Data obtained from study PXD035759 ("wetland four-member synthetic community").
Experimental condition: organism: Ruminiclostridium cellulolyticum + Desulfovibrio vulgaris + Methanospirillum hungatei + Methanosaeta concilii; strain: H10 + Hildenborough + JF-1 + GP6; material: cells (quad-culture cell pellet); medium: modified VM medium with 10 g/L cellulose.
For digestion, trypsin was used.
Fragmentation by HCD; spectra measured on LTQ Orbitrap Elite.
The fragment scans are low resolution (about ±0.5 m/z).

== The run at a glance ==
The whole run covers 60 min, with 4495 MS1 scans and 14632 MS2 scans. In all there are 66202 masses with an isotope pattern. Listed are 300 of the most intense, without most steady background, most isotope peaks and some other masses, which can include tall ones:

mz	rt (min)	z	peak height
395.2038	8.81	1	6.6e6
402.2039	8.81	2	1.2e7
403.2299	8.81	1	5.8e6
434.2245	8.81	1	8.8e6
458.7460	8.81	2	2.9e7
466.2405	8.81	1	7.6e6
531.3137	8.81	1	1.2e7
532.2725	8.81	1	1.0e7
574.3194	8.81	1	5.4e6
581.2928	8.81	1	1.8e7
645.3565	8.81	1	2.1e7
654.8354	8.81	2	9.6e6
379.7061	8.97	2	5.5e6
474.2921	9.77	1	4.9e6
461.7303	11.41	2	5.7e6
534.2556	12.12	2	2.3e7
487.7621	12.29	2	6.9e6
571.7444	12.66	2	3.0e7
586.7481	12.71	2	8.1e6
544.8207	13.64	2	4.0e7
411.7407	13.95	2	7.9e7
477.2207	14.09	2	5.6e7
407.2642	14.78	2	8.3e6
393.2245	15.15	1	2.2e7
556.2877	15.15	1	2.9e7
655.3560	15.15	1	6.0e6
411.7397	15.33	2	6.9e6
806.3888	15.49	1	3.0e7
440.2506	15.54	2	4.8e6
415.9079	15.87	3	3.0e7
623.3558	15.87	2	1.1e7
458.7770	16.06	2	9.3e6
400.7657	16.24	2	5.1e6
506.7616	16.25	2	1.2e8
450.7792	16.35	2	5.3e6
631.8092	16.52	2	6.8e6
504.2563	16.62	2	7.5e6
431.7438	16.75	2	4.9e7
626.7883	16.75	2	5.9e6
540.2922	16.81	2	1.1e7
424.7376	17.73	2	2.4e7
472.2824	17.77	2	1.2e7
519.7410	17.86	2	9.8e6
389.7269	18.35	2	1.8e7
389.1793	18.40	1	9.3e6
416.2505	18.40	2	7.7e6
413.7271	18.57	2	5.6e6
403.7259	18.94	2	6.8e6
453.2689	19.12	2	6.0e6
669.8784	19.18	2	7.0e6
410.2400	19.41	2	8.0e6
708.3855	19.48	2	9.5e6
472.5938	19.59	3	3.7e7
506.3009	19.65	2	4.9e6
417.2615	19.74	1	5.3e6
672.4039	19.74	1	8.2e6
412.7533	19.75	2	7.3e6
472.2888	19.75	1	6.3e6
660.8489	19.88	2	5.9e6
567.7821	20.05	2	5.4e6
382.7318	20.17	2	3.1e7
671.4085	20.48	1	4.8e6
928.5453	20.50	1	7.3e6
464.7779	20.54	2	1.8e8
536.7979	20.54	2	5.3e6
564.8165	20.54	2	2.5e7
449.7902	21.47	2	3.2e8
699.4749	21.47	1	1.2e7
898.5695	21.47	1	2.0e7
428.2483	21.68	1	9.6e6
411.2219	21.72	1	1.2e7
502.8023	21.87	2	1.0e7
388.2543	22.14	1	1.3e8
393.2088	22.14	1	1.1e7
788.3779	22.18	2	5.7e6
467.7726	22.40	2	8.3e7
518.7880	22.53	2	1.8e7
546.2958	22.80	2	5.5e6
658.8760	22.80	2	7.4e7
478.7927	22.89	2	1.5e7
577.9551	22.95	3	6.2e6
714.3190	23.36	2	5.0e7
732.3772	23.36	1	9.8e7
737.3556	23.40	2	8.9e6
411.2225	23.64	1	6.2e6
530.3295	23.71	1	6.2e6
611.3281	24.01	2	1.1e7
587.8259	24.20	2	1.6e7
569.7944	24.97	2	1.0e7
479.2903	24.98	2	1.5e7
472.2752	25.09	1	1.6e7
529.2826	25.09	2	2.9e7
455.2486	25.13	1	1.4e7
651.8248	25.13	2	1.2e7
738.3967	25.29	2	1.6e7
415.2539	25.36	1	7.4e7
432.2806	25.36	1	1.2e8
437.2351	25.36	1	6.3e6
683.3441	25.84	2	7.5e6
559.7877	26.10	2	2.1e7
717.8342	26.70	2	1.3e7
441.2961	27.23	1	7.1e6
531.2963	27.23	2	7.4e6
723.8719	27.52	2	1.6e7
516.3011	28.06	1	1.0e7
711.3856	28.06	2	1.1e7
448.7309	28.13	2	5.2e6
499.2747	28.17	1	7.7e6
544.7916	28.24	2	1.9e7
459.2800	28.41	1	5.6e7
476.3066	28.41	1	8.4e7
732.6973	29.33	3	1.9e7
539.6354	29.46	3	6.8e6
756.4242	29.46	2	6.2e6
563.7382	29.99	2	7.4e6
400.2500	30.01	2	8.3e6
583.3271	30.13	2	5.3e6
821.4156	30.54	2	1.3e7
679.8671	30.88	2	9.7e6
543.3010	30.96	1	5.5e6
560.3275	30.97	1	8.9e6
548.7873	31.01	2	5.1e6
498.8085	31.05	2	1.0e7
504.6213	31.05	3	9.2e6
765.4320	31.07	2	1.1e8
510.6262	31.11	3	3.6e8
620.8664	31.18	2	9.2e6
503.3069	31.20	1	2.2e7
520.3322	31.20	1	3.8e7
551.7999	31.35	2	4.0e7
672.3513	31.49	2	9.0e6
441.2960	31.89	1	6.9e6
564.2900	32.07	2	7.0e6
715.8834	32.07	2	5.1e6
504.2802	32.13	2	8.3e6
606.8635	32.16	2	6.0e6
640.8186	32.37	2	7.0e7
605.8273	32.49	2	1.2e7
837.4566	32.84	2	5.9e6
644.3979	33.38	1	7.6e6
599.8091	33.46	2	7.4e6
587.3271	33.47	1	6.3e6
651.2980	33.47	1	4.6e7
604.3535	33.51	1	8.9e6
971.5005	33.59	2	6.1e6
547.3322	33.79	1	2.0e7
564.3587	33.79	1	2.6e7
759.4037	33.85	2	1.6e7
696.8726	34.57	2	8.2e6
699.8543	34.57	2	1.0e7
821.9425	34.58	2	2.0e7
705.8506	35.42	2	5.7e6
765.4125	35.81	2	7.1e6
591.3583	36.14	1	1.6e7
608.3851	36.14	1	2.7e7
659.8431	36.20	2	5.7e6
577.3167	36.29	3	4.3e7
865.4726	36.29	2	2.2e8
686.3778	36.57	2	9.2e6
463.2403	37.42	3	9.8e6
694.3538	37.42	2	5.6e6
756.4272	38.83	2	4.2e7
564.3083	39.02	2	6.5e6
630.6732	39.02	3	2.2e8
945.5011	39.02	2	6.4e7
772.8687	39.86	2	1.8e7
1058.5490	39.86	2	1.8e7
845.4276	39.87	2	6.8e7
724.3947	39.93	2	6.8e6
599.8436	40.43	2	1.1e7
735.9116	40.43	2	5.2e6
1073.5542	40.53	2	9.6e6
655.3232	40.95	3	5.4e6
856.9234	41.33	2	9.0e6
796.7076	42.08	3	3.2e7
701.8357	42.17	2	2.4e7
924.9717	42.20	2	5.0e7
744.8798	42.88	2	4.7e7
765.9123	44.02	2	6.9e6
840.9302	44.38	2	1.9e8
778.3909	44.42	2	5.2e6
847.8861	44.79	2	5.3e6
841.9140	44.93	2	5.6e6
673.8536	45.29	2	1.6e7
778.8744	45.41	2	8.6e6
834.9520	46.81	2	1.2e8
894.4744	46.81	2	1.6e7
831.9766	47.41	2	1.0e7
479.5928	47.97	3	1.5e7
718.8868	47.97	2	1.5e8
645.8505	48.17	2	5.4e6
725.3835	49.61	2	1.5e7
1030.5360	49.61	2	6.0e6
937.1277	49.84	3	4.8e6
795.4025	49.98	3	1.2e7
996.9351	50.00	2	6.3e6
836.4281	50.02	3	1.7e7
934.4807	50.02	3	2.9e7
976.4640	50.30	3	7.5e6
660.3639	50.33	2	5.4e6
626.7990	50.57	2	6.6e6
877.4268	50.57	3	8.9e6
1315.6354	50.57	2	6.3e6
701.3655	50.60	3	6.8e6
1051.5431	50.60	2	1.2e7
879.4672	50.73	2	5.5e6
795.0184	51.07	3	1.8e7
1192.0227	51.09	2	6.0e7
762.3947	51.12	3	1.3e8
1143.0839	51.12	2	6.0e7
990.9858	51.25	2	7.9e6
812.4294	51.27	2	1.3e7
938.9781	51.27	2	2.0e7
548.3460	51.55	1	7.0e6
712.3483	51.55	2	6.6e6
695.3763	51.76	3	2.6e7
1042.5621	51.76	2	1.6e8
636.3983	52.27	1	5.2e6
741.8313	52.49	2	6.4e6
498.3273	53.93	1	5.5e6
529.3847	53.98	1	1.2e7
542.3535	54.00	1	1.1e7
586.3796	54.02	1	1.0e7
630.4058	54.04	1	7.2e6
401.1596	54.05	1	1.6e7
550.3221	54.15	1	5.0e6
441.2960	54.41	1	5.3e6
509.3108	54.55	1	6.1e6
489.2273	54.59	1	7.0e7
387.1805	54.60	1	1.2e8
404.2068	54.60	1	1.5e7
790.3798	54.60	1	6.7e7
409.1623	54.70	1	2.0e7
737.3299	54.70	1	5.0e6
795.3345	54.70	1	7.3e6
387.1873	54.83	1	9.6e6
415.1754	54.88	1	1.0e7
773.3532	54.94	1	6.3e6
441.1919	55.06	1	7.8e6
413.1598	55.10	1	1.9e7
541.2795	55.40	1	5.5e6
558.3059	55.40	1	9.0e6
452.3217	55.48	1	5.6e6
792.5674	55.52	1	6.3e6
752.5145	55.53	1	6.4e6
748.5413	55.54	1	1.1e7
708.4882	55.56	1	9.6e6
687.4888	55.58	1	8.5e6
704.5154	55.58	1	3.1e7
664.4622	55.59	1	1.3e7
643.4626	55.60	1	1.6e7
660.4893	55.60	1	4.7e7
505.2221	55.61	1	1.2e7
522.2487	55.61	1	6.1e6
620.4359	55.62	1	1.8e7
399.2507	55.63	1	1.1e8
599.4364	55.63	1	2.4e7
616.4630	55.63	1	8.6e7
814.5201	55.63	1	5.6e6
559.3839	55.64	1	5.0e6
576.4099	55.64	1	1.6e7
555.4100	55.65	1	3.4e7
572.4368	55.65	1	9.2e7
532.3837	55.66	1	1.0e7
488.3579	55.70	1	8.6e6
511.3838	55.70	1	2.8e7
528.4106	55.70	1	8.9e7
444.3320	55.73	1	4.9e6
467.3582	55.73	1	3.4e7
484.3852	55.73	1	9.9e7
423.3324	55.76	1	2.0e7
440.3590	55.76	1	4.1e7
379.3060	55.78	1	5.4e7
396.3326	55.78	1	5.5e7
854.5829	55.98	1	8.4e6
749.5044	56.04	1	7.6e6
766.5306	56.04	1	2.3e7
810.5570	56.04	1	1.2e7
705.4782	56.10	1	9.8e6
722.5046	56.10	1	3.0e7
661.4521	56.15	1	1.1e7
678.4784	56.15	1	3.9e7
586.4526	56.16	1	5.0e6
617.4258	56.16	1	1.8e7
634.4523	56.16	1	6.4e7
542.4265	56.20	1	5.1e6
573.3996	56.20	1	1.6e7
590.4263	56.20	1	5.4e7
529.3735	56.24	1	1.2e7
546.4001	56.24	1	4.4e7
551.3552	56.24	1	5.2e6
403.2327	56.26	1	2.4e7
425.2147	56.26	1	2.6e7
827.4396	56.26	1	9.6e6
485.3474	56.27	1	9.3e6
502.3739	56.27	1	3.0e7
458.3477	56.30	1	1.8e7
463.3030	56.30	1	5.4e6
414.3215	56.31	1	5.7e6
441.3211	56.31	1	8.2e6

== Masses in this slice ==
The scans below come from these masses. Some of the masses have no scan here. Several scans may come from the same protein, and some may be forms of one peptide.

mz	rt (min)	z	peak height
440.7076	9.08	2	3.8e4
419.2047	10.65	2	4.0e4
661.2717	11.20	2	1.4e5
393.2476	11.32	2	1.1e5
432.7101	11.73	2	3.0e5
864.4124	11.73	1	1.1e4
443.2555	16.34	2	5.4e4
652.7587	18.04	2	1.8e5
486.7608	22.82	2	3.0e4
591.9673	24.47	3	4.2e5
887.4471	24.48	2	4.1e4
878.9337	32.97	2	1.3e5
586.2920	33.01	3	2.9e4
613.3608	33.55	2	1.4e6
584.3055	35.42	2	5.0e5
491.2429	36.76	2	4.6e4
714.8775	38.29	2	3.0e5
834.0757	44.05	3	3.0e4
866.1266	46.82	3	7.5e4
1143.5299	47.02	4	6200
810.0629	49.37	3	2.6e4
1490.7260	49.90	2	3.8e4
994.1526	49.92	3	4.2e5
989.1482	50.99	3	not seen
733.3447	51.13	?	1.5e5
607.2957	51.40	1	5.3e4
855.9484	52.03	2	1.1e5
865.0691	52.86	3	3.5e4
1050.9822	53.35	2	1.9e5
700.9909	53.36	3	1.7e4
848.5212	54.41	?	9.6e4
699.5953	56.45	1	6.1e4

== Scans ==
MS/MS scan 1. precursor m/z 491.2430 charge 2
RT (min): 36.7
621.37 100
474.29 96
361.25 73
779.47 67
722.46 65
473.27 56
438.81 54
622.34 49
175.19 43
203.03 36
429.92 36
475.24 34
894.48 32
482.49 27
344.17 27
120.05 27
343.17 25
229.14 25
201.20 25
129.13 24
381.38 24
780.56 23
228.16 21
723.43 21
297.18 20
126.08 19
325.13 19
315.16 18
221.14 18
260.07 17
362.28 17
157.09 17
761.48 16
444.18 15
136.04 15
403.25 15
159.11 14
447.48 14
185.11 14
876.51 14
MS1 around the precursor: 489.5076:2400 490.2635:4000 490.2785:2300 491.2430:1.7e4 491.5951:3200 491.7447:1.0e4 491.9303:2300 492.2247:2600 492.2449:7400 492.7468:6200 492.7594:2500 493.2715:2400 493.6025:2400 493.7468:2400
Rank 1: SDGTFLWR
Conf.: secure, 99%
Source protein: cellulase (Ccel_0417, B8I5Y4)
Peak assignments: y1 = 175.19; y2 = 361.25; y3 = 474.29; y4 = 621.37; y5 = 722.46; y6 = 779.47; y7 = 894.48; b2 = 203.03; b3 = 260.07; y1-H2O = 157.09; y2-NH3 = 344.17; y6-H2O = 761.48; y6-H2O++ = 381.38; y7-H2O = 876.51; b2-H2O = 185.11; b4-H2O = 343.17; p-H2O++ = 482.49; immonium F = 120.05; immonium W = 159.11; y2 M+1 = 362.28; y3 M+1 = 475.24; y4 M+1 = 622.34; y5 M+1 = 723.43; y6 M+1 = 780.56

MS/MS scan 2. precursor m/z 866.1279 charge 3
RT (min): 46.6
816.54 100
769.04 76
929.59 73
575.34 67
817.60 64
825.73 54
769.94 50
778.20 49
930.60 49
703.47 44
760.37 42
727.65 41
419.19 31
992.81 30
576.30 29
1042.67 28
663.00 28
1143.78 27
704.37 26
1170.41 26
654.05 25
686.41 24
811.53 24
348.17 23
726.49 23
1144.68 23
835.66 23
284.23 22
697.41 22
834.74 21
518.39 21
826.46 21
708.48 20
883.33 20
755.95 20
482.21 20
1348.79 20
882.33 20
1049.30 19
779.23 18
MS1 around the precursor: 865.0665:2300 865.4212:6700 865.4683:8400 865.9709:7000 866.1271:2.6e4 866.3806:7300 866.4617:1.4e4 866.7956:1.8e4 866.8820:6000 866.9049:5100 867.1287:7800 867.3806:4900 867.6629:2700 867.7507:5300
Rank 1: EQNQIIRNEQAETLIIQGVAGSGK
Conf.: secure, 99%
Source protein: UvrD-like helicase ATP-binding domain-containing protein (Ccel_1050, B8I9F0)
Peak assignments: y4 = 348.17; y5 = 419.19; y6 = 518.39; y7 = 575.34; y8 = 703.47; y9 = 816.54; y10 = 929.59; y11 = 1042.67; y12 = 1143.78; y19++ = 992.81; y20++ = 1049.30; y22++ = 1170.41; b6 = 726.49; b11++ = 663.00; b12++ = 727.65; b13++ = 778.20; b14++ = 834.74; y8-NH3 = 686.41; b4-H2O = 482.21; b6-H2O = 708.48; b13-H2O++ = 769.04; b14-H2O++ = 825.73; b7 or b15-H2O++ = 882.33; y7 M+1 = 576.30; y8 M+1 = 704.37; y9 M+1 = 817.60; y10 M+1 = 930.60; y12 M+1 = 1144.68

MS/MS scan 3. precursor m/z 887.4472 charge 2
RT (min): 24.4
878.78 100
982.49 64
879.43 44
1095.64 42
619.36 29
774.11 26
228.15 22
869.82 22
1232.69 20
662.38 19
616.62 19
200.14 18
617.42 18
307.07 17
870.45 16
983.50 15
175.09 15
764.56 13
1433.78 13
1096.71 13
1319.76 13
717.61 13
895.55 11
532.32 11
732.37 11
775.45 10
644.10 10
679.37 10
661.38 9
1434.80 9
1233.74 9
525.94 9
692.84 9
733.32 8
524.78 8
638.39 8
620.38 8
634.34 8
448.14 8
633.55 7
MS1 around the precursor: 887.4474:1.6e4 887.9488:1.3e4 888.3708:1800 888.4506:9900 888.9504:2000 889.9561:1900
Rank 1: QVINSHISYISNQDR
Conf.: secure, 99%
Source protein: Cell wall hydrolase/autolysin (Ccel_1350, B8I1A6)
Peak assignments: y1 = 175.09; y4 = 532.32; y5 = 619.36; y6 = 732.37; y7 = 895.55; y7++ = 448.14; y8 = 982.49; y9 = 1095.64; y10 = 1232.69; y11 = 1319.76; y12 = 1433.78; y12++ = 717.61; y13++ = 774.11; b2 = 228.15; b6 = 679.37; b6-H2O = 661.38; b6-NH3 = 662.38; b7-NH3 = 775.45; a2 = 200.14; a7 = 764.56; p-H2O++ = 878.78; y5 M+1 = 620.38; y8 M+1 = 983.50; y9 M+1 = 1096.71; y10 M+1 = 1233.74; y12 M+1 = 1434.80

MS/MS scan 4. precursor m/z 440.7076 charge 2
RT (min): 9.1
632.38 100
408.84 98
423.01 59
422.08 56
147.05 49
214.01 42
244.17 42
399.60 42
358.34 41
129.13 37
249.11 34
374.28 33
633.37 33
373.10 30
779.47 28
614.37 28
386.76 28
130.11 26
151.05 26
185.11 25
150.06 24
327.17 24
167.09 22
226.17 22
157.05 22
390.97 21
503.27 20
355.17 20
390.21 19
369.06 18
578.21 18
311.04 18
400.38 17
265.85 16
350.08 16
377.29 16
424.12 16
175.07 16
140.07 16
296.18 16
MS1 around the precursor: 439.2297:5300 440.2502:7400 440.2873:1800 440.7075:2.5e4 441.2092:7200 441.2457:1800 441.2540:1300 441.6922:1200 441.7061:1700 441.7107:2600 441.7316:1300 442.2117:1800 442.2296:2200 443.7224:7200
Rank 1: TM[+15.9949]EENLK
Conf.: probable, 90%
Source protein: Periplasmic solute binding protein (Ccel_1156, B8I013)
Peak assignments: y1 = 147.05; y3 = 374.28; y4 = 503.27; y5 = 632.38; y6 = 779.47; y6++ = 390.21; b2 = 249.11; y1-H2O = 129.13; y5-H2O = 614.37; a3 = 350.08; y5 M+1 = 633.37

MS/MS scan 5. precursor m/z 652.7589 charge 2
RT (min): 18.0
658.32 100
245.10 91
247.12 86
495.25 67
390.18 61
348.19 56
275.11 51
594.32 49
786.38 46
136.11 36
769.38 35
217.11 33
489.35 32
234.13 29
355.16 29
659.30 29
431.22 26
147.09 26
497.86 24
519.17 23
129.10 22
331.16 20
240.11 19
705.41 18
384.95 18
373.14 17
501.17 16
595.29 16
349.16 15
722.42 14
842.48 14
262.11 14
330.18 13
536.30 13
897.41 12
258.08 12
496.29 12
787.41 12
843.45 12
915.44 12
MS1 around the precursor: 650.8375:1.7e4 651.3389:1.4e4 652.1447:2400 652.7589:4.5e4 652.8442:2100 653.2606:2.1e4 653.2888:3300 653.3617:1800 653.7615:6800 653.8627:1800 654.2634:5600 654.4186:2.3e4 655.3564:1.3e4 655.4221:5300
Rank 1: [-17.0265]-QYDEQYM[+15.9949]NSK
Conf.: secure, 99%
Source protein: UvrD-like helicase ATP-binding domain-containing protein (Ccel_1050, B8I9F0)
Peak assignments: y1 = 147.09; y2 = 234.13; y3 = 348.19; y4 = 495.25; y5 = 658.32; y6 = 786.38; y7 = 915.44; b2 = 275.11; b3 = 390.18; b4 = 519.17; y1-H2O = 129.10; y2-NH3 = 217.11; y3-NH3 = 331.16; y7-H2O = 897.41; b2-NH3 = 258.08; b3-NH3 = 373.14; b4-H2O = 501.17; a2 = 247.12; immonium Y = 136.11; y4 M+1 = 496.29; y5 M+1 = 659.30; y6 M+1 = 787.41

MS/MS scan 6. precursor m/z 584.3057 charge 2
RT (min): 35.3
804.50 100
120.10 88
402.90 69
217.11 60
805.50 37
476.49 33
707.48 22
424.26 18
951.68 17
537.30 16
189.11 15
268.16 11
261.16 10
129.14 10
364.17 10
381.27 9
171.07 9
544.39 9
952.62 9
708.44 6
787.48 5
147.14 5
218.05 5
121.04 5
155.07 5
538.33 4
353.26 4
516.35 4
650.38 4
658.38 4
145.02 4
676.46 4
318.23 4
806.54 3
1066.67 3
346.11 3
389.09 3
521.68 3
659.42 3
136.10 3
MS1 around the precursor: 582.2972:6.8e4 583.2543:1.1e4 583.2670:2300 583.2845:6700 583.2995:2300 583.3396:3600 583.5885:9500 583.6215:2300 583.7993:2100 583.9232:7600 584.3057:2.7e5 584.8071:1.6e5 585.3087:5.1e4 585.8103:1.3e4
Rank 1: TDFPGIIYNK
Conf.: secure, 99%
Source protein: Cell wall hydrolase/autolysin (Ccel_1350, B8I1A6)
Peak assignments: y1 = 147.14; y2 = 261.16; y3 = 424.26; y4 = 537.30; y5 = 650.38; y6 = 707.48; y7 = 804.50; y7++ = 402.90; y8 = 951.68; y8++ = 476.49; y9 = 1066.67; b2 = 217.11; b3 = 364.17; y1-H2O = 129.14; y7-NH3 = 787.48; b3-H2O = 346.11; a2 = 189.11; immonium F = 120.10; immonium Y = 136.10; y4 M+1 = 538.33; y6 M+1 = 708.44; y7 M+1 = 805.50; y8 M+1 = 952.62

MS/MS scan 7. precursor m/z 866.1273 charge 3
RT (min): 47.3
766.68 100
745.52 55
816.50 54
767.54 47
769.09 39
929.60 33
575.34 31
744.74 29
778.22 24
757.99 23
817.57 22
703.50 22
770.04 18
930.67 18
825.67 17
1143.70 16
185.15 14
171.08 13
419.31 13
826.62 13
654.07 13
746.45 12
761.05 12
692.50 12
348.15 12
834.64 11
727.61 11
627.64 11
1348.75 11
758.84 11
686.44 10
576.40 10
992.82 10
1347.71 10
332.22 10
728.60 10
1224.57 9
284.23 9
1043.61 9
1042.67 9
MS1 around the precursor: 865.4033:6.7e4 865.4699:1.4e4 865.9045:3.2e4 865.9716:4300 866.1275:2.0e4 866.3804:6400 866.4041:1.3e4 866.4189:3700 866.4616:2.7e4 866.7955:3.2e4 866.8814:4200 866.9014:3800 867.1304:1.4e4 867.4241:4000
Same precursor as scan 2. Recurring here: scan 2's y5, y7, y8, y9, y10, y11, y12 and y19++.
Rank 1: EQNQIIRNEQAETLIIQGVAGSGK
Conf.: probable, 90%
Source protein: UvrD-like helicase ATP-binding domain-containing protein (Ccel_1050, B8I9F0)
Peak assignments: y4 = 348.15; y5 = 419.31; y7 = 575.34; y8 = 703.50; y9 = 816.50; y10 = 929.60; y11 = 1042.67; y12 = 1143.70; y19++ = 992.82; b10++ = 627.64; b13++ = 778.22; b14++ = 834.64; y8-NH3 = 686.44; b13-H2O++ = 769.09; b14-H2O++ = 825.67; b12++ or y15-H2O++ = 727.61; y7 M+1 = 576.40; y9 M+1 = 817.57; y10 M+1 = 930.67

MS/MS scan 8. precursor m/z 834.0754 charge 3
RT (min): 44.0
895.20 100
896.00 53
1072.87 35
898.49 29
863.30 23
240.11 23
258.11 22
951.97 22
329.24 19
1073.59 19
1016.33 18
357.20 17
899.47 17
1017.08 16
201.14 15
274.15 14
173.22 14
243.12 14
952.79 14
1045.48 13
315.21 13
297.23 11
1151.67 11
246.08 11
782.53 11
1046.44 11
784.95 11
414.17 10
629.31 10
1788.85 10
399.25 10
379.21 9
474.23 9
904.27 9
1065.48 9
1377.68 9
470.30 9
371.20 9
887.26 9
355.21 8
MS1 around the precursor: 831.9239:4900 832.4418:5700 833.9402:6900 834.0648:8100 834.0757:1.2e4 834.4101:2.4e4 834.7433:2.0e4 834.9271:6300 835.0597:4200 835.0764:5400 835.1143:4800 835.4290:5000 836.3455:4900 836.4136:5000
Rank 1: no reliable match

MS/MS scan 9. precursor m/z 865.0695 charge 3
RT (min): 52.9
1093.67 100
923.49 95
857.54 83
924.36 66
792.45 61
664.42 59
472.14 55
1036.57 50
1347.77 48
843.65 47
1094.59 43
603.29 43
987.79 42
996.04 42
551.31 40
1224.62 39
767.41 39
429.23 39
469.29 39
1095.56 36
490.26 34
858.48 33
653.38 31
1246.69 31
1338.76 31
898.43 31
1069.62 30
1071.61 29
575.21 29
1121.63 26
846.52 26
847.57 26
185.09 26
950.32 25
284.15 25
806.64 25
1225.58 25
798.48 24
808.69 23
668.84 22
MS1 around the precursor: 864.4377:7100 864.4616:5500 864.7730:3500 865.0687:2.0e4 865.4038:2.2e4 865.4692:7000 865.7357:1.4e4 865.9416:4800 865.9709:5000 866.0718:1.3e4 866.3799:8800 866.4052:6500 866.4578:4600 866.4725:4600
Rank 1: EMNDIPIEELANMGIMQLDSSSR
Conf.: secure, 99%
Source protein: Glucose-1-phosphate adenylyltransferase, GlgD subunit (Ccel_3400, B8I1Q3)
Peak assignments: y5 = 551.31; y6 = 664.42; y7 = 792.45; y8 = 923.49; y9 = 1036.57; y10 = 1093.67; y11 = 1224.62; y12 = 1338.76; y18++ = 996.04; b4 = 490.26; b5 = 603.29; b9 = 1071.61; y8 M+1 = 924.36; y10 M+1 = 1094.59; y11 M+1 = 1225.58

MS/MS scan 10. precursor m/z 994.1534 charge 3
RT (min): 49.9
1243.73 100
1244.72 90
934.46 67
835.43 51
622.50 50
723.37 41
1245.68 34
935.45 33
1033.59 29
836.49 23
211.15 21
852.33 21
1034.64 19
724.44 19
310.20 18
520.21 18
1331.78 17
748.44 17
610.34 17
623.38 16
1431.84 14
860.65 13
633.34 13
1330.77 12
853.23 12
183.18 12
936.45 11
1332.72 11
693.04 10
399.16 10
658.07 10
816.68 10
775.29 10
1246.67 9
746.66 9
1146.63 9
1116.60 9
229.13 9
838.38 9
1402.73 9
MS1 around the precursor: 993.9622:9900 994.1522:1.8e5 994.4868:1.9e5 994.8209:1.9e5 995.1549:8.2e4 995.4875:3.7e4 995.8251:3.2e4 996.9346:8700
Rank 1: IDLGPNIETYNTAM[+15.9949]TSPLVVSDLNSDGK
Conf.: secure, 99%
Source protein: cellulase (Ccel_0417, B8I5Y4)
Peak assignments: y5 = 520.21; y6 = 633.34; y7 = 748.44; y8 = 835.43; y9 = 934.46; y10 = 1033.59; y11 = 1146.63; y12 = 1243.73; y12++ = 622.50; y13 = 1330.77; y14 = 1431.84; b2 = 229.13; b4 = 399.16; b6 = 610.34; b7 = 723.37; b10 = 1116.60; b13 = 1402.73; b14++ = 775.29; b2-H2O = 211.15; b16-H2O++ = 860.65; b12 or b25++ = 1331.78; b7 M+1 = 724.44; y8 M+1 = 836.49; y9 M+1 = 935.45; y10 M+1 = 1034.64; y12 M+1 = 1244.72

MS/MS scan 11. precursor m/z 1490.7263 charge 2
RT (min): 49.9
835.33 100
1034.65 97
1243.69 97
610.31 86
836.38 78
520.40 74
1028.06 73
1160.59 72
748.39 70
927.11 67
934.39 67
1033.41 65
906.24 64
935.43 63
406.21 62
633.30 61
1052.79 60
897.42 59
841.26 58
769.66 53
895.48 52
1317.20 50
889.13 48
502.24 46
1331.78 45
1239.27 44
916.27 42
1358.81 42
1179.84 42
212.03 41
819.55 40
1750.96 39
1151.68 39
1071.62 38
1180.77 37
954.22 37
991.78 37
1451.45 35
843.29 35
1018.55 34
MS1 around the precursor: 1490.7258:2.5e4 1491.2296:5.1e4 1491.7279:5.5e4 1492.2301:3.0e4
The same neutral mass as scan 10, in a different charge state and at about the same time. Shared peaks include scan 10's b6, y5, y6, y7, y8, y9, y10 and y12.
Rank 1: IDLGPNIETYNTAM[+15.9949]TSPLVVSDLNSDGK
Conf.: probable, 90%
Source protein: cellulase (Ccel_0417, B8I5Y4)
Peak assignments: y4 = 406.21; y5 = 520.40; y6 = 633.30; y7 = 748.39; y8 = 835.33; y9 = 934.39; y10 = 1033.41; y12 = 1243.69; y17 = 1750.96; b6 = 610.31; b12 = 1331.78

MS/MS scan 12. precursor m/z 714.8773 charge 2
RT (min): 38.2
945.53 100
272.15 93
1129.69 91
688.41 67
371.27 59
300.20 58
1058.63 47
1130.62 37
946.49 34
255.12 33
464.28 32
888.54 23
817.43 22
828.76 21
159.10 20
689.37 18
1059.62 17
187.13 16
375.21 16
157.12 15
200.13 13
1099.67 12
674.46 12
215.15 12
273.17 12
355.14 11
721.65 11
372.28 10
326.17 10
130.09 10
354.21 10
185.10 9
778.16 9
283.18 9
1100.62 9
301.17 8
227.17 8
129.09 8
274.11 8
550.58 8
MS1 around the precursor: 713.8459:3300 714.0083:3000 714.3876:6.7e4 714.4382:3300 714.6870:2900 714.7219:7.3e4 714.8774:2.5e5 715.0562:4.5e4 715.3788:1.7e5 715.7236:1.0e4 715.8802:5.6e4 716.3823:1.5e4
Rank 1: WLALGAEPTDTVR
Conf.: secure, 99%
Source protein: Small ribosomal subunit protein bS16 (rpsP, P62229, Nitratidesulfovibrio vulgaris)
Peak assignments: y3 = 375.21; y6 = 688.41; y7 = 817.43; y8 = 888.54; y9 = 945.53; y10 = 1058.63; y11 = 1129.69; b2 = 300.20; b3 = 371.27; y1-H2O = 157.12; y9-H2O++ = 464.28; b2-NH3 = 283.18; b3-NH3 = 354.21; a2 = 272.15; b3 M+1 = 372.28; y6 M+1 = 689.37; y9 M+1 = 946.49; y10 M+1 = 1059.62; y11 M+1 = 1130.62

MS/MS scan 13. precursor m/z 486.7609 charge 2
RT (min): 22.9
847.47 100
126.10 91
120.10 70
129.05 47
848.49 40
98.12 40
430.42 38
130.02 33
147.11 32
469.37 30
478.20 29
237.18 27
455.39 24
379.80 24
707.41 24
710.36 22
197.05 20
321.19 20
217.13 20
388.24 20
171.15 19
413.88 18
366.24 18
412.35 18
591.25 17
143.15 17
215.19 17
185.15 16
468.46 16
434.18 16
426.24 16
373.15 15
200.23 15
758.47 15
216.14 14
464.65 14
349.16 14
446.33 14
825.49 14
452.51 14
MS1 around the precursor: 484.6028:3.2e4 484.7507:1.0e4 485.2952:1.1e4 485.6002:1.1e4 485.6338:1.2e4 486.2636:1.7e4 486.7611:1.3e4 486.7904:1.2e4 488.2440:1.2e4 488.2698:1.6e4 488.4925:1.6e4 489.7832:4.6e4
Rank 1: not identified

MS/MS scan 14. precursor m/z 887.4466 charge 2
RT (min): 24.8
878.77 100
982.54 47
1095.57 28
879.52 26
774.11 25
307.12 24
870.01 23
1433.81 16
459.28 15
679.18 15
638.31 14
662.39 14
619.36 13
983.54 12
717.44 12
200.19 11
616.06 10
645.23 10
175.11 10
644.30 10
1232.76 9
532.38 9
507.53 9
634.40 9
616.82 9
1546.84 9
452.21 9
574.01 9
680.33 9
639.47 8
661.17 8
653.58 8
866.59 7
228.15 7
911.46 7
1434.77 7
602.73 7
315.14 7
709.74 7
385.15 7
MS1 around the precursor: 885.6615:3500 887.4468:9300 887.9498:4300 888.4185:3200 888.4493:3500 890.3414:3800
The same precursor as scan 3 and at about the same time. Recurring here: scan 3's y4, y5, y8, y9, y10, y12, y12++ and y13++.
Rank 1: QVINSHISYISNQDR
Conf.: secure, 99%
Source protein: Cell wall hydrolase/autolysin (Ccel_1350, B8I1A6)
Peak assignments: y1 = 175.11; y4 = 532.38; y5 = 619.36; y8 = 982.54; y9 = 1095.57; y10 = 1232.76; y12 = 1433.81; y12++ = 717.44; y13 = 1546.84; y13++ = 774.11; b2 = 228.15; b6-NH3 = 662.39; a2 = 200.19; b6 or b12++ = 679.18; p-H2O++ = 878.77; y8 M+1 = 983.54; y12 M+1 = 1434.77

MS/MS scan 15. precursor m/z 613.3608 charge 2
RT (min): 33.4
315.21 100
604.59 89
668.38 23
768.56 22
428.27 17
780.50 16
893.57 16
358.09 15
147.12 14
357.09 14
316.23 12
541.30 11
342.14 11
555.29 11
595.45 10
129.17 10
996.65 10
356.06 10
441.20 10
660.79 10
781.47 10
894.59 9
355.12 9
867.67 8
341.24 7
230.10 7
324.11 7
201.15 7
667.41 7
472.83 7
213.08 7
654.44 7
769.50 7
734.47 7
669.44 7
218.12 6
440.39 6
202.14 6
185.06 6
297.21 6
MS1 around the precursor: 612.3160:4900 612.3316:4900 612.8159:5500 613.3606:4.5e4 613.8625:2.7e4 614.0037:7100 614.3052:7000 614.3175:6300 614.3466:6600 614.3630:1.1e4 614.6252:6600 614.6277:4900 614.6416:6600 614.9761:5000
Rank 1: QTEVNLLIPAK
Conf.: secure, 99%
Source protein: Cell wall hydrolase/autolysin (Ccel_1350, B8I1A6)
Peak assignments: y1 = 147.12; y2 = 218.12; y3 = 315.21; y4 = 428.27; y5 = 541.30; y6 = 654.44; y7 = 768.56; y8 = 867.67; y9 = 996.65; b2 = 230.10; y1-H2O = 129.17; y2-NH3 = 201.15; y3-H2O = 297.21; b2-NH3 = 213.08; b3-H2O = 341.24; b3-NH3 = 342.14; b4-NH3 = 441.20; b5-NH3 = 555.29; b6-H2O = 667.41; b6-NH3 = 668.38; b7-H2O = 780.50; b8-H2O = 893.57; p-H2O++ = 604.59; b6-NH3 M+1 = 669.44; y7 M+1 = 769.50; b8-H2O M+1 = 894.59

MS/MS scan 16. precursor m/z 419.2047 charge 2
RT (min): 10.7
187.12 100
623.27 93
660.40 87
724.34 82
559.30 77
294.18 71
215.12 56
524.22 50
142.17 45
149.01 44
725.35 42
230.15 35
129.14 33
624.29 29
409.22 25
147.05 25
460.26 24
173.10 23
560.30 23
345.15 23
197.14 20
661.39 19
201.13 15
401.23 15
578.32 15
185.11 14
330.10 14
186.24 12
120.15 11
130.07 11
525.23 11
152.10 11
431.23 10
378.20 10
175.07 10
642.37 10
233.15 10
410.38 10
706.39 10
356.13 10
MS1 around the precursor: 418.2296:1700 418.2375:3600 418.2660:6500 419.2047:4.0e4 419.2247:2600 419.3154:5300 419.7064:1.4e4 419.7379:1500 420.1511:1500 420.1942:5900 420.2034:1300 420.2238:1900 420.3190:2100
Rank 1: ITVDDM[+15.9949]K
Conf.: secure, 99%
Source protein: Homoserine dehydrogenase (Ccel_1452, B8I1Y0)
Peak assignments: y1 = 147.05; y2 = 294.18; y3 = 409.22; y4 = 524.22; y5 = 623.27; y6 = 724.34; b2 = 215.12; y1-H2O = 129.14; b2-H2O = 197.14; a2 = 187.12; a4 = 401.23; y4 M+1 = 525.23; y5 M+1 = 624.29; y6 M+1 = 725.35

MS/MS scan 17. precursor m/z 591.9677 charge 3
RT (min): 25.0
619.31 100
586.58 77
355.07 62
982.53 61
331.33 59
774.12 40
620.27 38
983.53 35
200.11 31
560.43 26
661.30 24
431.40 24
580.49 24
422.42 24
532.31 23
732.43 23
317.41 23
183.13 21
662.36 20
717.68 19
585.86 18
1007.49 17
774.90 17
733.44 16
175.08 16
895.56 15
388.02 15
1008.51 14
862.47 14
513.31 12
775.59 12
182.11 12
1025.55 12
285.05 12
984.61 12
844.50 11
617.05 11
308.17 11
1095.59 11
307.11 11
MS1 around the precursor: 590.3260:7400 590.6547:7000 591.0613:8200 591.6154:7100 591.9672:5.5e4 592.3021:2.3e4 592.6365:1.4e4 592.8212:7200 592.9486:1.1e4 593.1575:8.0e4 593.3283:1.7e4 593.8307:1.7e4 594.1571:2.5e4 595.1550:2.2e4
Same neutral mass as scan 3, in a different charge state. Recurring here: that scan's y4, y5, y6, y7, y8, y9, y12++ and y13++.
Rank 1: QVINSHISYISNQDR
Conf.: secure, 99%
Source protein: Cell wall hydrolase/autolysin (Ccel_1350, B8I1A6)
Peak assignments: y1 = 175.08; y4 = 532.31; y5 = 619.31; y6 = 732.43; y7 = 895.56; y8 = 982.53; y9 = 1095.59; y10++ = 617.05; y12++ = 717.68; y13++ = 774.12; b6-H2O = 661.30; b8-NH3 = 862.47; b8-H2O++ = 431.40; b9-NH3 = 1025.55; a2 = 200.11; y5 M+1 = 620.27; y8 M+1 = 983.53

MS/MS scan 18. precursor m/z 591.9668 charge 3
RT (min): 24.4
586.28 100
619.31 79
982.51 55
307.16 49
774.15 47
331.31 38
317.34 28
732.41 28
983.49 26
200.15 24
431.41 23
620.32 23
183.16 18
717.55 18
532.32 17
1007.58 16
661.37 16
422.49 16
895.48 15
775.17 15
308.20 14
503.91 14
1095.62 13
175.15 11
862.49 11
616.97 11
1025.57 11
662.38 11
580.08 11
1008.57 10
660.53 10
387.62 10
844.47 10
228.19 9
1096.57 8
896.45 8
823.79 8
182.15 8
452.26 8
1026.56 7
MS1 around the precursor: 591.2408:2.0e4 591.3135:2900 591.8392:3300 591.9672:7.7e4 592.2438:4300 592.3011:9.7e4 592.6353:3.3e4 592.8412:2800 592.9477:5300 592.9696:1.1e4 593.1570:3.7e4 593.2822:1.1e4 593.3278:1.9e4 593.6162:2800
Same neutral mass as scan 14, in a different charge state and at about the same time. Recurring here: scan 14's b2, y1, y4, y5, y8, y9, y12++ and y13++.
Rank 1: QVINSHISYISNQDR
Conf.: secure, 99%
Source protein: Cell wall hydrolase/autolysin (Ccel_1350, B8I1A6)
Peak assignments: y1 = 175.15; y4 = 532.32; y5 = 619.31; y6 = 732.41; y7 = 895.48; y8 = 982.51; y9 = 1095.62; y10++ = 616.97; y11++ = 660.53; y12++ = 717.55; y13++ = 774.15; y14++ = 823.79; b2 = 228.19; b6-H2O = 661.37; b8-NH3 = 862.49; b8-H2O++ = 431.41; b9-NH3 = 1025.57; a2 = 200.15; p-H2O+++ = 586.28; y5 M+1 = 620.32; y7 M+1 = 896.45; y8 M+1 = 983.49; b9-NH3 M+1 = 1026.56; y9 M+1 = 1096.57

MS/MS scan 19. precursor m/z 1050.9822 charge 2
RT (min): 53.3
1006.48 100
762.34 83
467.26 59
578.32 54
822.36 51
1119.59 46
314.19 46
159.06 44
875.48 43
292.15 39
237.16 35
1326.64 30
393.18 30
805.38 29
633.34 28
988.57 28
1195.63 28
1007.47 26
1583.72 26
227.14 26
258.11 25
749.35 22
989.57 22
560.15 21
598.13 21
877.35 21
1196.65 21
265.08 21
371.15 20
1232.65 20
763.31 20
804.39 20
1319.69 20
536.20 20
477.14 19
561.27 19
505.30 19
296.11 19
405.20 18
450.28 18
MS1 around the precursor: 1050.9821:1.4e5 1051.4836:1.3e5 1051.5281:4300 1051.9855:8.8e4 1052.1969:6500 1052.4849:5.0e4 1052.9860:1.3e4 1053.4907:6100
Rank 1: TYQGQPFPEFMQEIISAD
Conf.: secure, 99%
Source protein: 3-isopropylmalate dehydratase small subunit (leuD, B8I4G1)
Peak assignments: y3 = 292.15; y4 = 405.20; b2 = 265.08; b3 = 393.18; b4 = 450.28; b5 = 578.32; b7 = 822.36; b10 = 1195.63; b11 = 1326.64; b13 = 1583.72; b5-H2O = 560.15; b7-H2O = 804.39; b7-NH3 = 805.38; a2 = 237.16; b10 M+1 = 1196.65

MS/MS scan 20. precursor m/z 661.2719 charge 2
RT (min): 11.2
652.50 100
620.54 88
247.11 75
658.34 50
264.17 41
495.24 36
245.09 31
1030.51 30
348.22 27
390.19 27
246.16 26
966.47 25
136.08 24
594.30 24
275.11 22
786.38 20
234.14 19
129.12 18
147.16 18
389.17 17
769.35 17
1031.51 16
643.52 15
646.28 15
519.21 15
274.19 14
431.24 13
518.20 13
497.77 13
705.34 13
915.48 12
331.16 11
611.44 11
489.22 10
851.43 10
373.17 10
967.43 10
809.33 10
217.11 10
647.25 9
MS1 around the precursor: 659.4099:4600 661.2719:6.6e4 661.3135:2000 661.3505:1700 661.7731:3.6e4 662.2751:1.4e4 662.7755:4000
Against scan 5, the neutral mass is about 17.03 Da heavier. Recurring here: scan 5's y1, y2, y3, y4, y5, y6 and y7.
Rank 1: QYDEQYM[+15.9949]NSK
Conf.: secure, 99%
Source protein: UvrD-like helicase ATP-binding domain-containing protein (Ccel_1050, B8I9F0)
Peak assignments: y1 = 147.16; y2 = 234.14; y3 = 348.22; y4 = 495.24; y5 = 658.34; y6 = 786.38; y7 = 915.48; y8 = 1030.51; y1-H2O = 129.12; y2-NH3 = 217.11; y3-NH3 = 331.16; y6-NH3 = 769.35; b2-H2O = 274.19; b2-NH3 = 275.11; b3-H2O = 389.17; b3-NH3 = 390.19; b4-H2O = 518.20; b4-NH3 = 519.21; b5-H2O = 646.28; b6-H2O = 809.33; a2 = 264.17; p-H2O++ = 652.50; immonium Y = 136.08; y8 M+1 = 1031.51

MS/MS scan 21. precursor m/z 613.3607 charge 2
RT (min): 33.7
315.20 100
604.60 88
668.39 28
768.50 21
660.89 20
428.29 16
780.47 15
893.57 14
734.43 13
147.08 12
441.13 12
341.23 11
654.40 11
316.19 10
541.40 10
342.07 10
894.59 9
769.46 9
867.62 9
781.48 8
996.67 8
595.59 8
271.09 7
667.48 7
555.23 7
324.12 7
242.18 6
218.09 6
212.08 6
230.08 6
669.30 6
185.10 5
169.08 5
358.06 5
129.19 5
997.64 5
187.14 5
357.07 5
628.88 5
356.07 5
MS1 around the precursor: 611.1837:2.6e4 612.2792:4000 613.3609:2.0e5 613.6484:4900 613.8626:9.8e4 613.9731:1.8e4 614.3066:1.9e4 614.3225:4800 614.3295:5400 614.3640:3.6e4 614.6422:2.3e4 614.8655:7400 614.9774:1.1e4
Same precursor as scan 15 and at about the same time. Recurring here: scan 15's y2, y3, y4, y5, y6, y7, y8 and y9.
Rank 1: QTEVNLLIPAK
Conf.: secure, 99%
Source protein: Cell wall hydrolase/autolysin (Ccel_1350, B8I1A6)
Peak assignments: y1 = 147.08; y2 = 218.09; y3 = 315.20; y4 = 428.29; y5 = 541.40; y6 = 654.40; y7 = 768.50; y8 = 867.62; y9 = 996.67; b2 = 230.08; y1-H2O = 129.19; b2-H2O = 212.08; b3-H2O = 341.23; b4-NH3 = 441.13; b5-NH3 = 555.23; b6-H2O = 667.48; b6-NH3 = 668.39; b7-H2O = 780.47; b8-H2O = 893.57; p-H2O++ = 604.60; b6-NH3 M+1 = 669.30; y7 M+1 = 769.46; b7-H2O M+1 = 781.48; b8-H2O M+1 = 894.59; y9 M+1 = 997.64

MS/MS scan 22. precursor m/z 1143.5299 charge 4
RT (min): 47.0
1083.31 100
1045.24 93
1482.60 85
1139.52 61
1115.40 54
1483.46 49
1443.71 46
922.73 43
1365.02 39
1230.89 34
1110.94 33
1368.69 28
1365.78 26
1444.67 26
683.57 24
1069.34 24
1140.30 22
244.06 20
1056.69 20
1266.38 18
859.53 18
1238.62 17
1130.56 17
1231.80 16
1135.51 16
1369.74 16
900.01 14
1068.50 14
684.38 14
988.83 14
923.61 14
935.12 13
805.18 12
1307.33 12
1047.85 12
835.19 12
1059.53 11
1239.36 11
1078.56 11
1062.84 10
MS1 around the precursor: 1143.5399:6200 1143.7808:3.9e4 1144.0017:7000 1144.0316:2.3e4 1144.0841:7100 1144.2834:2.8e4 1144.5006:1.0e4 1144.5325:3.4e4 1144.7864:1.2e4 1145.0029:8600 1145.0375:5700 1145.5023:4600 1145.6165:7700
Rank 1: no peptide assigned

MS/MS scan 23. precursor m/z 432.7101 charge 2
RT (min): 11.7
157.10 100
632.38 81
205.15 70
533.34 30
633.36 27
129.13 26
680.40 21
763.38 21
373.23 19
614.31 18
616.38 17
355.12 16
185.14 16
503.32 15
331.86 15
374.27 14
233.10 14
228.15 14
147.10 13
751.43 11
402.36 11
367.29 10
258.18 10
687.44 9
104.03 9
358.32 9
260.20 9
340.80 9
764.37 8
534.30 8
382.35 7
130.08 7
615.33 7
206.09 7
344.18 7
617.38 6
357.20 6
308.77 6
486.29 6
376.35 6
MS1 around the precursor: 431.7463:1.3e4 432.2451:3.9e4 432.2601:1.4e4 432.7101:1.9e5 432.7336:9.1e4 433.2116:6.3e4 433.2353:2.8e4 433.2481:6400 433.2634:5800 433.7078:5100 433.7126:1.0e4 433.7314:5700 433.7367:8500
Compared with scan 4, this peptide measures about 16.00 Da lighter. The peaks in common include scan 4's y1, y3, y4 and y5. Moved by the same mass, divided by the ion's charge: scan 4's b2 to 233.10, y6 to 763.38, y6++ to 382.35.
Rank 1: TMEENLK
Conf.: secure, 98%
Source protein: Periplasmic solute binding protein (Ccel_1156, B8I013)
Peak assignments: y1 = 147.10; y2 = 260.20; y3 = 374.27; y4 = 503.32; y5 = 632.38; y6 = 763.38; y6++ = 382.35; b2 = 233.10; y1-H2O = 129.13; y3-NH3 = 357.20; y4-NH3 = 486.29; y5-H2O = 614.31; b3-H2O = 344.18; a2 = 205.15; immonium M = 104.03; y5 M+1 = 633.36; y6 M+1 = 764.37

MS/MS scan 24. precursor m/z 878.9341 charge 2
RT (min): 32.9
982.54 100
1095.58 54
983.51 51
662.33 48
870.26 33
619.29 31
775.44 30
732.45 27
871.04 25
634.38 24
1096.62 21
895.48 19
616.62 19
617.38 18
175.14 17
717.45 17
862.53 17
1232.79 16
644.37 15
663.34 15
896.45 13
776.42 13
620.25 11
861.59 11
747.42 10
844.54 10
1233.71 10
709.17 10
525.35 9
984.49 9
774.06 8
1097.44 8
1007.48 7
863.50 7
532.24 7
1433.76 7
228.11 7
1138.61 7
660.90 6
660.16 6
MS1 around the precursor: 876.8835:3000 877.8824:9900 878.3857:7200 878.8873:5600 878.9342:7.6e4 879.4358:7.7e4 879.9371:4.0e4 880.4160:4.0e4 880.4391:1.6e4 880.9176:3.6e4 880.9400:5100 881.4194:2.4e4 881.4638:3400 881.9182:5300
Against scan 18, the neutral mass is about 17.02 Da lighter. Recurring here: scan 18's y4, y5, y6, y7, y8, y9, y12++ and y13++.
Rank 1: [-17.0265]-QVINSHISYISNQDR
Conf.: secure, 99%
Source protein: Cell wall hydrolase/autolysin (Ccel_1350, B8I1A6)
Peak assignments: y1 = 175.14; y4 = 532.24; y5 = 619.29; y6 = 732.45; y7 = 895.48; y8 = 982.54; y9 = 1095.58; y10 = 1232.79; y12 = 1433.76; y12++ = 717.45; y13++ = 774.06; b5 = 525.35; b6 = 662.33; b7 = 775.44; b8 = 862.53; b10 = 1138.61; b6-H2O = 644.37; b8-H2O = 844.54; b9-H2O = 1007.48; a6 = 634.38; a7 = 747.42; p-H2O++ = 870.26; y5 M+1 = 620.25; b6 M+1 = 663.34; b7 M+1 = 776.42; b8 M+1 = 863.50; y7 M+1 = 896.45; y8 M+1 = 983.51; y9 M+1 = 1096.62; y10 M+1 = 1233.71

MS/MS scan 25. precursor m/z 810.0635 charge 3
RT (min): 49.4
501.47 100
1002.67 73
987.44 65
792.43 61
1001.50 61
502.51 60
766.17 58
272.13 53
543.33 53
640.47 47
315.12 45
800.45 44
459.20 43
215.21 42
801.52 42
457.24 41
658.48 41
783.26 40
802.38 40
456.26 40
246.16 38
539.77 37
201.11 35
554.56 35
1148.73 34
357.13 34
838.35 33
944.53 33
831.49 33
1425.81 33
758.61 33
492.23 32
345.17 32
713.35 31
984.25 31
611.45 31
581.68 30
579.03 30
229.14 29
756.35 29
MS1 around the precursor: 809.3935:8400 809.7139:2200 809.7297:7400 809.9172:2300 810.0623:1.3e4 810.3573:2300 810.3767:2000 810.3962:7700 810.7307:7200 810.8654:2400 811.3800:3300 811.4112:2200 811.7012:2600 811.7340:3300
Rank 1: DGRPLEYIGFYNPM[+15.9949]VDPAEVK at M+2
Conf.: probable, 90%
Source protein: Small ribosomal subunit protein bS16 (rpsP, P62229, Nitratidesulfovibrio vulgaris)
Peak assignments: y2 = 246.16; y5 = 543.33; y5++ = 272.13; y6 = 658.48; b7 = 831.49; b10 = 1148.73; y2-NH3 = 229.14; b9++ or y9++ = 501.47; y12++ or b12++ = 713.35; b8 or y16++ = 944.53; y9 or b9 = 1001.50; y12 or b12 = 1425.81

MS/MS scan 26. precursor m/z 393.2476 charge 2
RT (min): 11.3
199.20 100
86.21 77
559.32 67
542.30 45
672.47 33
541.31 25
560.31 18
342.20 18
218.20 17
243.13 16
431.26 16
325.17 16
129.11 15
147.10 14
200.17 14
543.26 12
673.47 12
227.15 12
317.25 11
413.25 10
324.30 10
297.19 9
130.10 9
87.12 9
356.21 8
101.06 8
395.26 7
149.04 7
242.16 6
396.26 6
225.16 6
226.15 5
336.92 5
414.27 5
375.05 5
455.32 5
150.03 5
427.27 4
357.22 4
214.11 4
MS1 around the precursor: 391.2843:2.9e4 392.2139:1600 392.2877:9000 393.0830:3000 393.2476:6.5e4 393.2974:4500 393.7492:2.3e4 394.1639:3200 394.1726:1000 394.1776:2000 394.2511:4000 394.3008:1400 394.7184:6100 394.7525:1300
Rank 1: LIQNVAK
Conf.: secure, 98%
Source protein: UvrD-like helicase ATP-binding domain-containing protein (Ccel_1050, B8I9F0)
Peak assignments: y1 = 147.10; y2 = 218.20; y3 = 317.25; y4 = 431.26; y5 = 559.32; y6 = 672.47; y6++ = 336.92; b2 = 227.15; y1-H2O = 129.11; y4-H2O = 413.25; y5-H2O = 541.31; y5-NH3 = 542.30; a2 = 199.20; y5-NH3 M+1 = 543.26; y5 M+1 = 560.31; y6 M+1 = 673.47

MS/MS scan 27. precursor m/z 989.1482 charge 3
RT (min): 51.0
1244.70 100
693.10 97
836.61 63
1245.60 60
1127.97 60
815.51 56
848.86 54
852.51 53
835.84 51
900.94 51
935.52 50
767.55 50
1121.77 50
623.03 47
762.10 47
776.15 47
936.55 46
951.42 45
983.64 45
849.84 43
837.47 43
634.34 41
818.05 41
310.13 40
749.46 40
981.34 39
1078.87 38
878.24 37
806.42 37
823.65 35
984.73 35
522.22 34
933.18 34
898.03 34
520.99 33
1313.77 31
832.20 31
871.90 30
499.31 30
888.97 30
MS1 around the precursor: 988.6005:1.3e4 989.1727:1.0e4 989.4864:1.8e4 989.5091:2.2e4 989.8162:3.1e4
Rank 1: IDLGPNIETYNTAMTSPLVVSDLN[+0.9840]SDGK
Conf.: favoured, 80%
Other contenders: none of these, outside chance, 20%
Source protein: cellulase (Ccel_0417, B8I5Y4), if the peptide is right
Peak assignments: y6 = 634.34; y7 = 749.46; y9 = 935.52; y12 = 1244.70; y12++ = 623.03; b8 = 852.51; b14++ = 767.55; y16++ or b15++ = 818.05; y12 M+1 = 1245.60

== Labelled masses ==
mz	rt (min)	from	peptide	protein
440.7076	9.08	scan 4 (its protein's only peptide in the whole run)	TM[+15.9949]EENLK	Periplasmic solute binding protein (B8I013) (rests on one peptide)
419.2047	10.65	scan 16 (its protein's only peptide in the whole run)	ITVDDM[+15.9949]K	Homoserine dehydrogenase (B8I1Y0) (rests on one peptide)
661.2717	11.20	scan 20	QYDEQYM[+15.9949]NSK	UvrD-like helicase ATP-binding domain-containing protein (B8I9F0)
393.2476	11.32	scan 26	LIQNVAK	UvrD-like helicase ATP-binding domain-containing protein (B8I9F0)
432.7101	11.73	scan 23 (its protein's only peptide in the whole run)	TMEENLK	Periplasmic solute binding protein (B8I013) (rests on one peptide)
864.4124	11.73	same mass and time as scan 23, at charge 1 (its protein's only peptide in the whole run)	TMEENLK	Periplasmic solute binding protein (B8I013) (rests on one peptide)
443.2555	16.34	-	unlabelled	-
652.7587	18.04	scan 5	[-17.0265]-QYDEQYM[+15.9949]NSK	UvrD-like helicase ATP-binding domain-containing protein (B8I9F0)
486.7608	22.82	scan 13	unlabelled	-
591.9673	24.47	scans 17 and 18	QVINSHISYISNQDR	Cell wall hydrolase/autolysin (B8I1A6)
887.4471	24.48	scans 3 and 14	QVINSHISYISNQDR	Cell wall hydrolase/autolysin (B8I1A6)
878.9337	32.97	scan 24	[-17.0265]-QVINSHISYISNQDR	Cell wall hydrolase/autolysin (B8I1A6)
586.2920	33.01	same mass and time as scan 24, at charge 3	[-17.0265]-QVINSHISYISNQDR	Cell wall hydrolase/autolysin (B8I1A6)
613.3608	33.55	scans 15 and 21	QTEVNLLIPAK	Cell wall hydrolase/autolysin (B8I1A6)
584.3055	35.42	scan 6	TDFPGIIYNK	Cell wall hydrolase/autolysin (B8I1A6)
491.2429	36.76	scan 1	SDGTFLWR	cellulase (B8I5Y4)
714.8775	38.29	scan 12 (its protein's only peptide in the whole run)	WLALGAEPTDTVR	rpsP (rests on one peptide)
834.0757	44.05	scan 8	unlabelled	-
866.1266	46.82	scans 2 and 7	EQNQIIRNEQAETLIIQGVAGSGK	UvrD-like helicase ATP-binding domain-containing protein (B8I9F0)
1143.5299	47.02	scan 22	unlabelled	-
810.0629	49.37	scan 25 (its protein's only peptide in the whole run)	DGRPLEYIGFYNPM[+15.9949]VDPAEVK at M+2	rpsP (rests on one peptide)
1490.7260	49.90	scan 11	IDLGPNIETYNTAM[+15.9949]TSPLVVSDLNSDGK	cellulase (B8I5Y4)
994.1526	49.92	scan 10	IDLGPNIETYNTAM[+15.9949]TSPLVVSDLNSDGK	cellulase (B8I5Y4)
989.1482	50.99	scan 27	IDLGPNIETYNTAMTSPLVVSDLN[+0.9840]SDGK (uncertain)	cellulase (B8I5Y4), if the peptide is right
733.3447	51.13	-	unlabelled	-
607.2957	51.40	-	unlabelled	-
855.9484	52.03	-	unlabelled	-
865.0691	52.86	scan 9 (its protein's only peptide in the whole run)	EMNDIPIEELANMGIMQLDSSSR	Glucose-1-phosphate adenylyltransferase, GlgD subunit (B8I1Q3) (rests on one peptide)
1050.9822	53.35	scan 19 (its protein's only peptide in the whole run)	TYQGQPFPEFMQEIISAD	leuD (rests on one peptide)
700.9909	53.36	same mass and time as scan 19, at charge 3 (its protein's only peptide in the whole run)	TYQGQPFPEFMQEIISAD	leuD (rests on one peptide)
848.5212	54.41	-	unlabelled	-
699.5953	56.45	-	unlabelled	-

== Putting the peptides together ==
- Scans 1, 10 and 11: 2 peptides of cellulase (Ccel_0417, B8I5Y4). These scans cover residues 189-224 of its 848 residues. Scan 27 may belong here too.
- Scans 2, 5, 7, 20 and 26: 3 peptides of UvrD-like helicase ATP-binding domain-containing protein (Ccel_1050, B8I9F0). These scans cover residues 54-63, 226-249 and 557-563 of its 702 residues.
- Scans 3, 6, 14, 15, 17, 18, 21 and 24: 3 peptides of Cell wall hydrolase/autolysin (Ccel_1350, B8I1A6). These scans cover residues 60-69, 198-212 and 304-314 of its 529 residues.
- Scans 12 and 25: 2 peptides of Small ribosomal subunit protein bS16 (rpsP, P62229, Nitratidesulfovibrio vulgaris). These scans cover residues 30-50 and 59-71 of its 79 residues.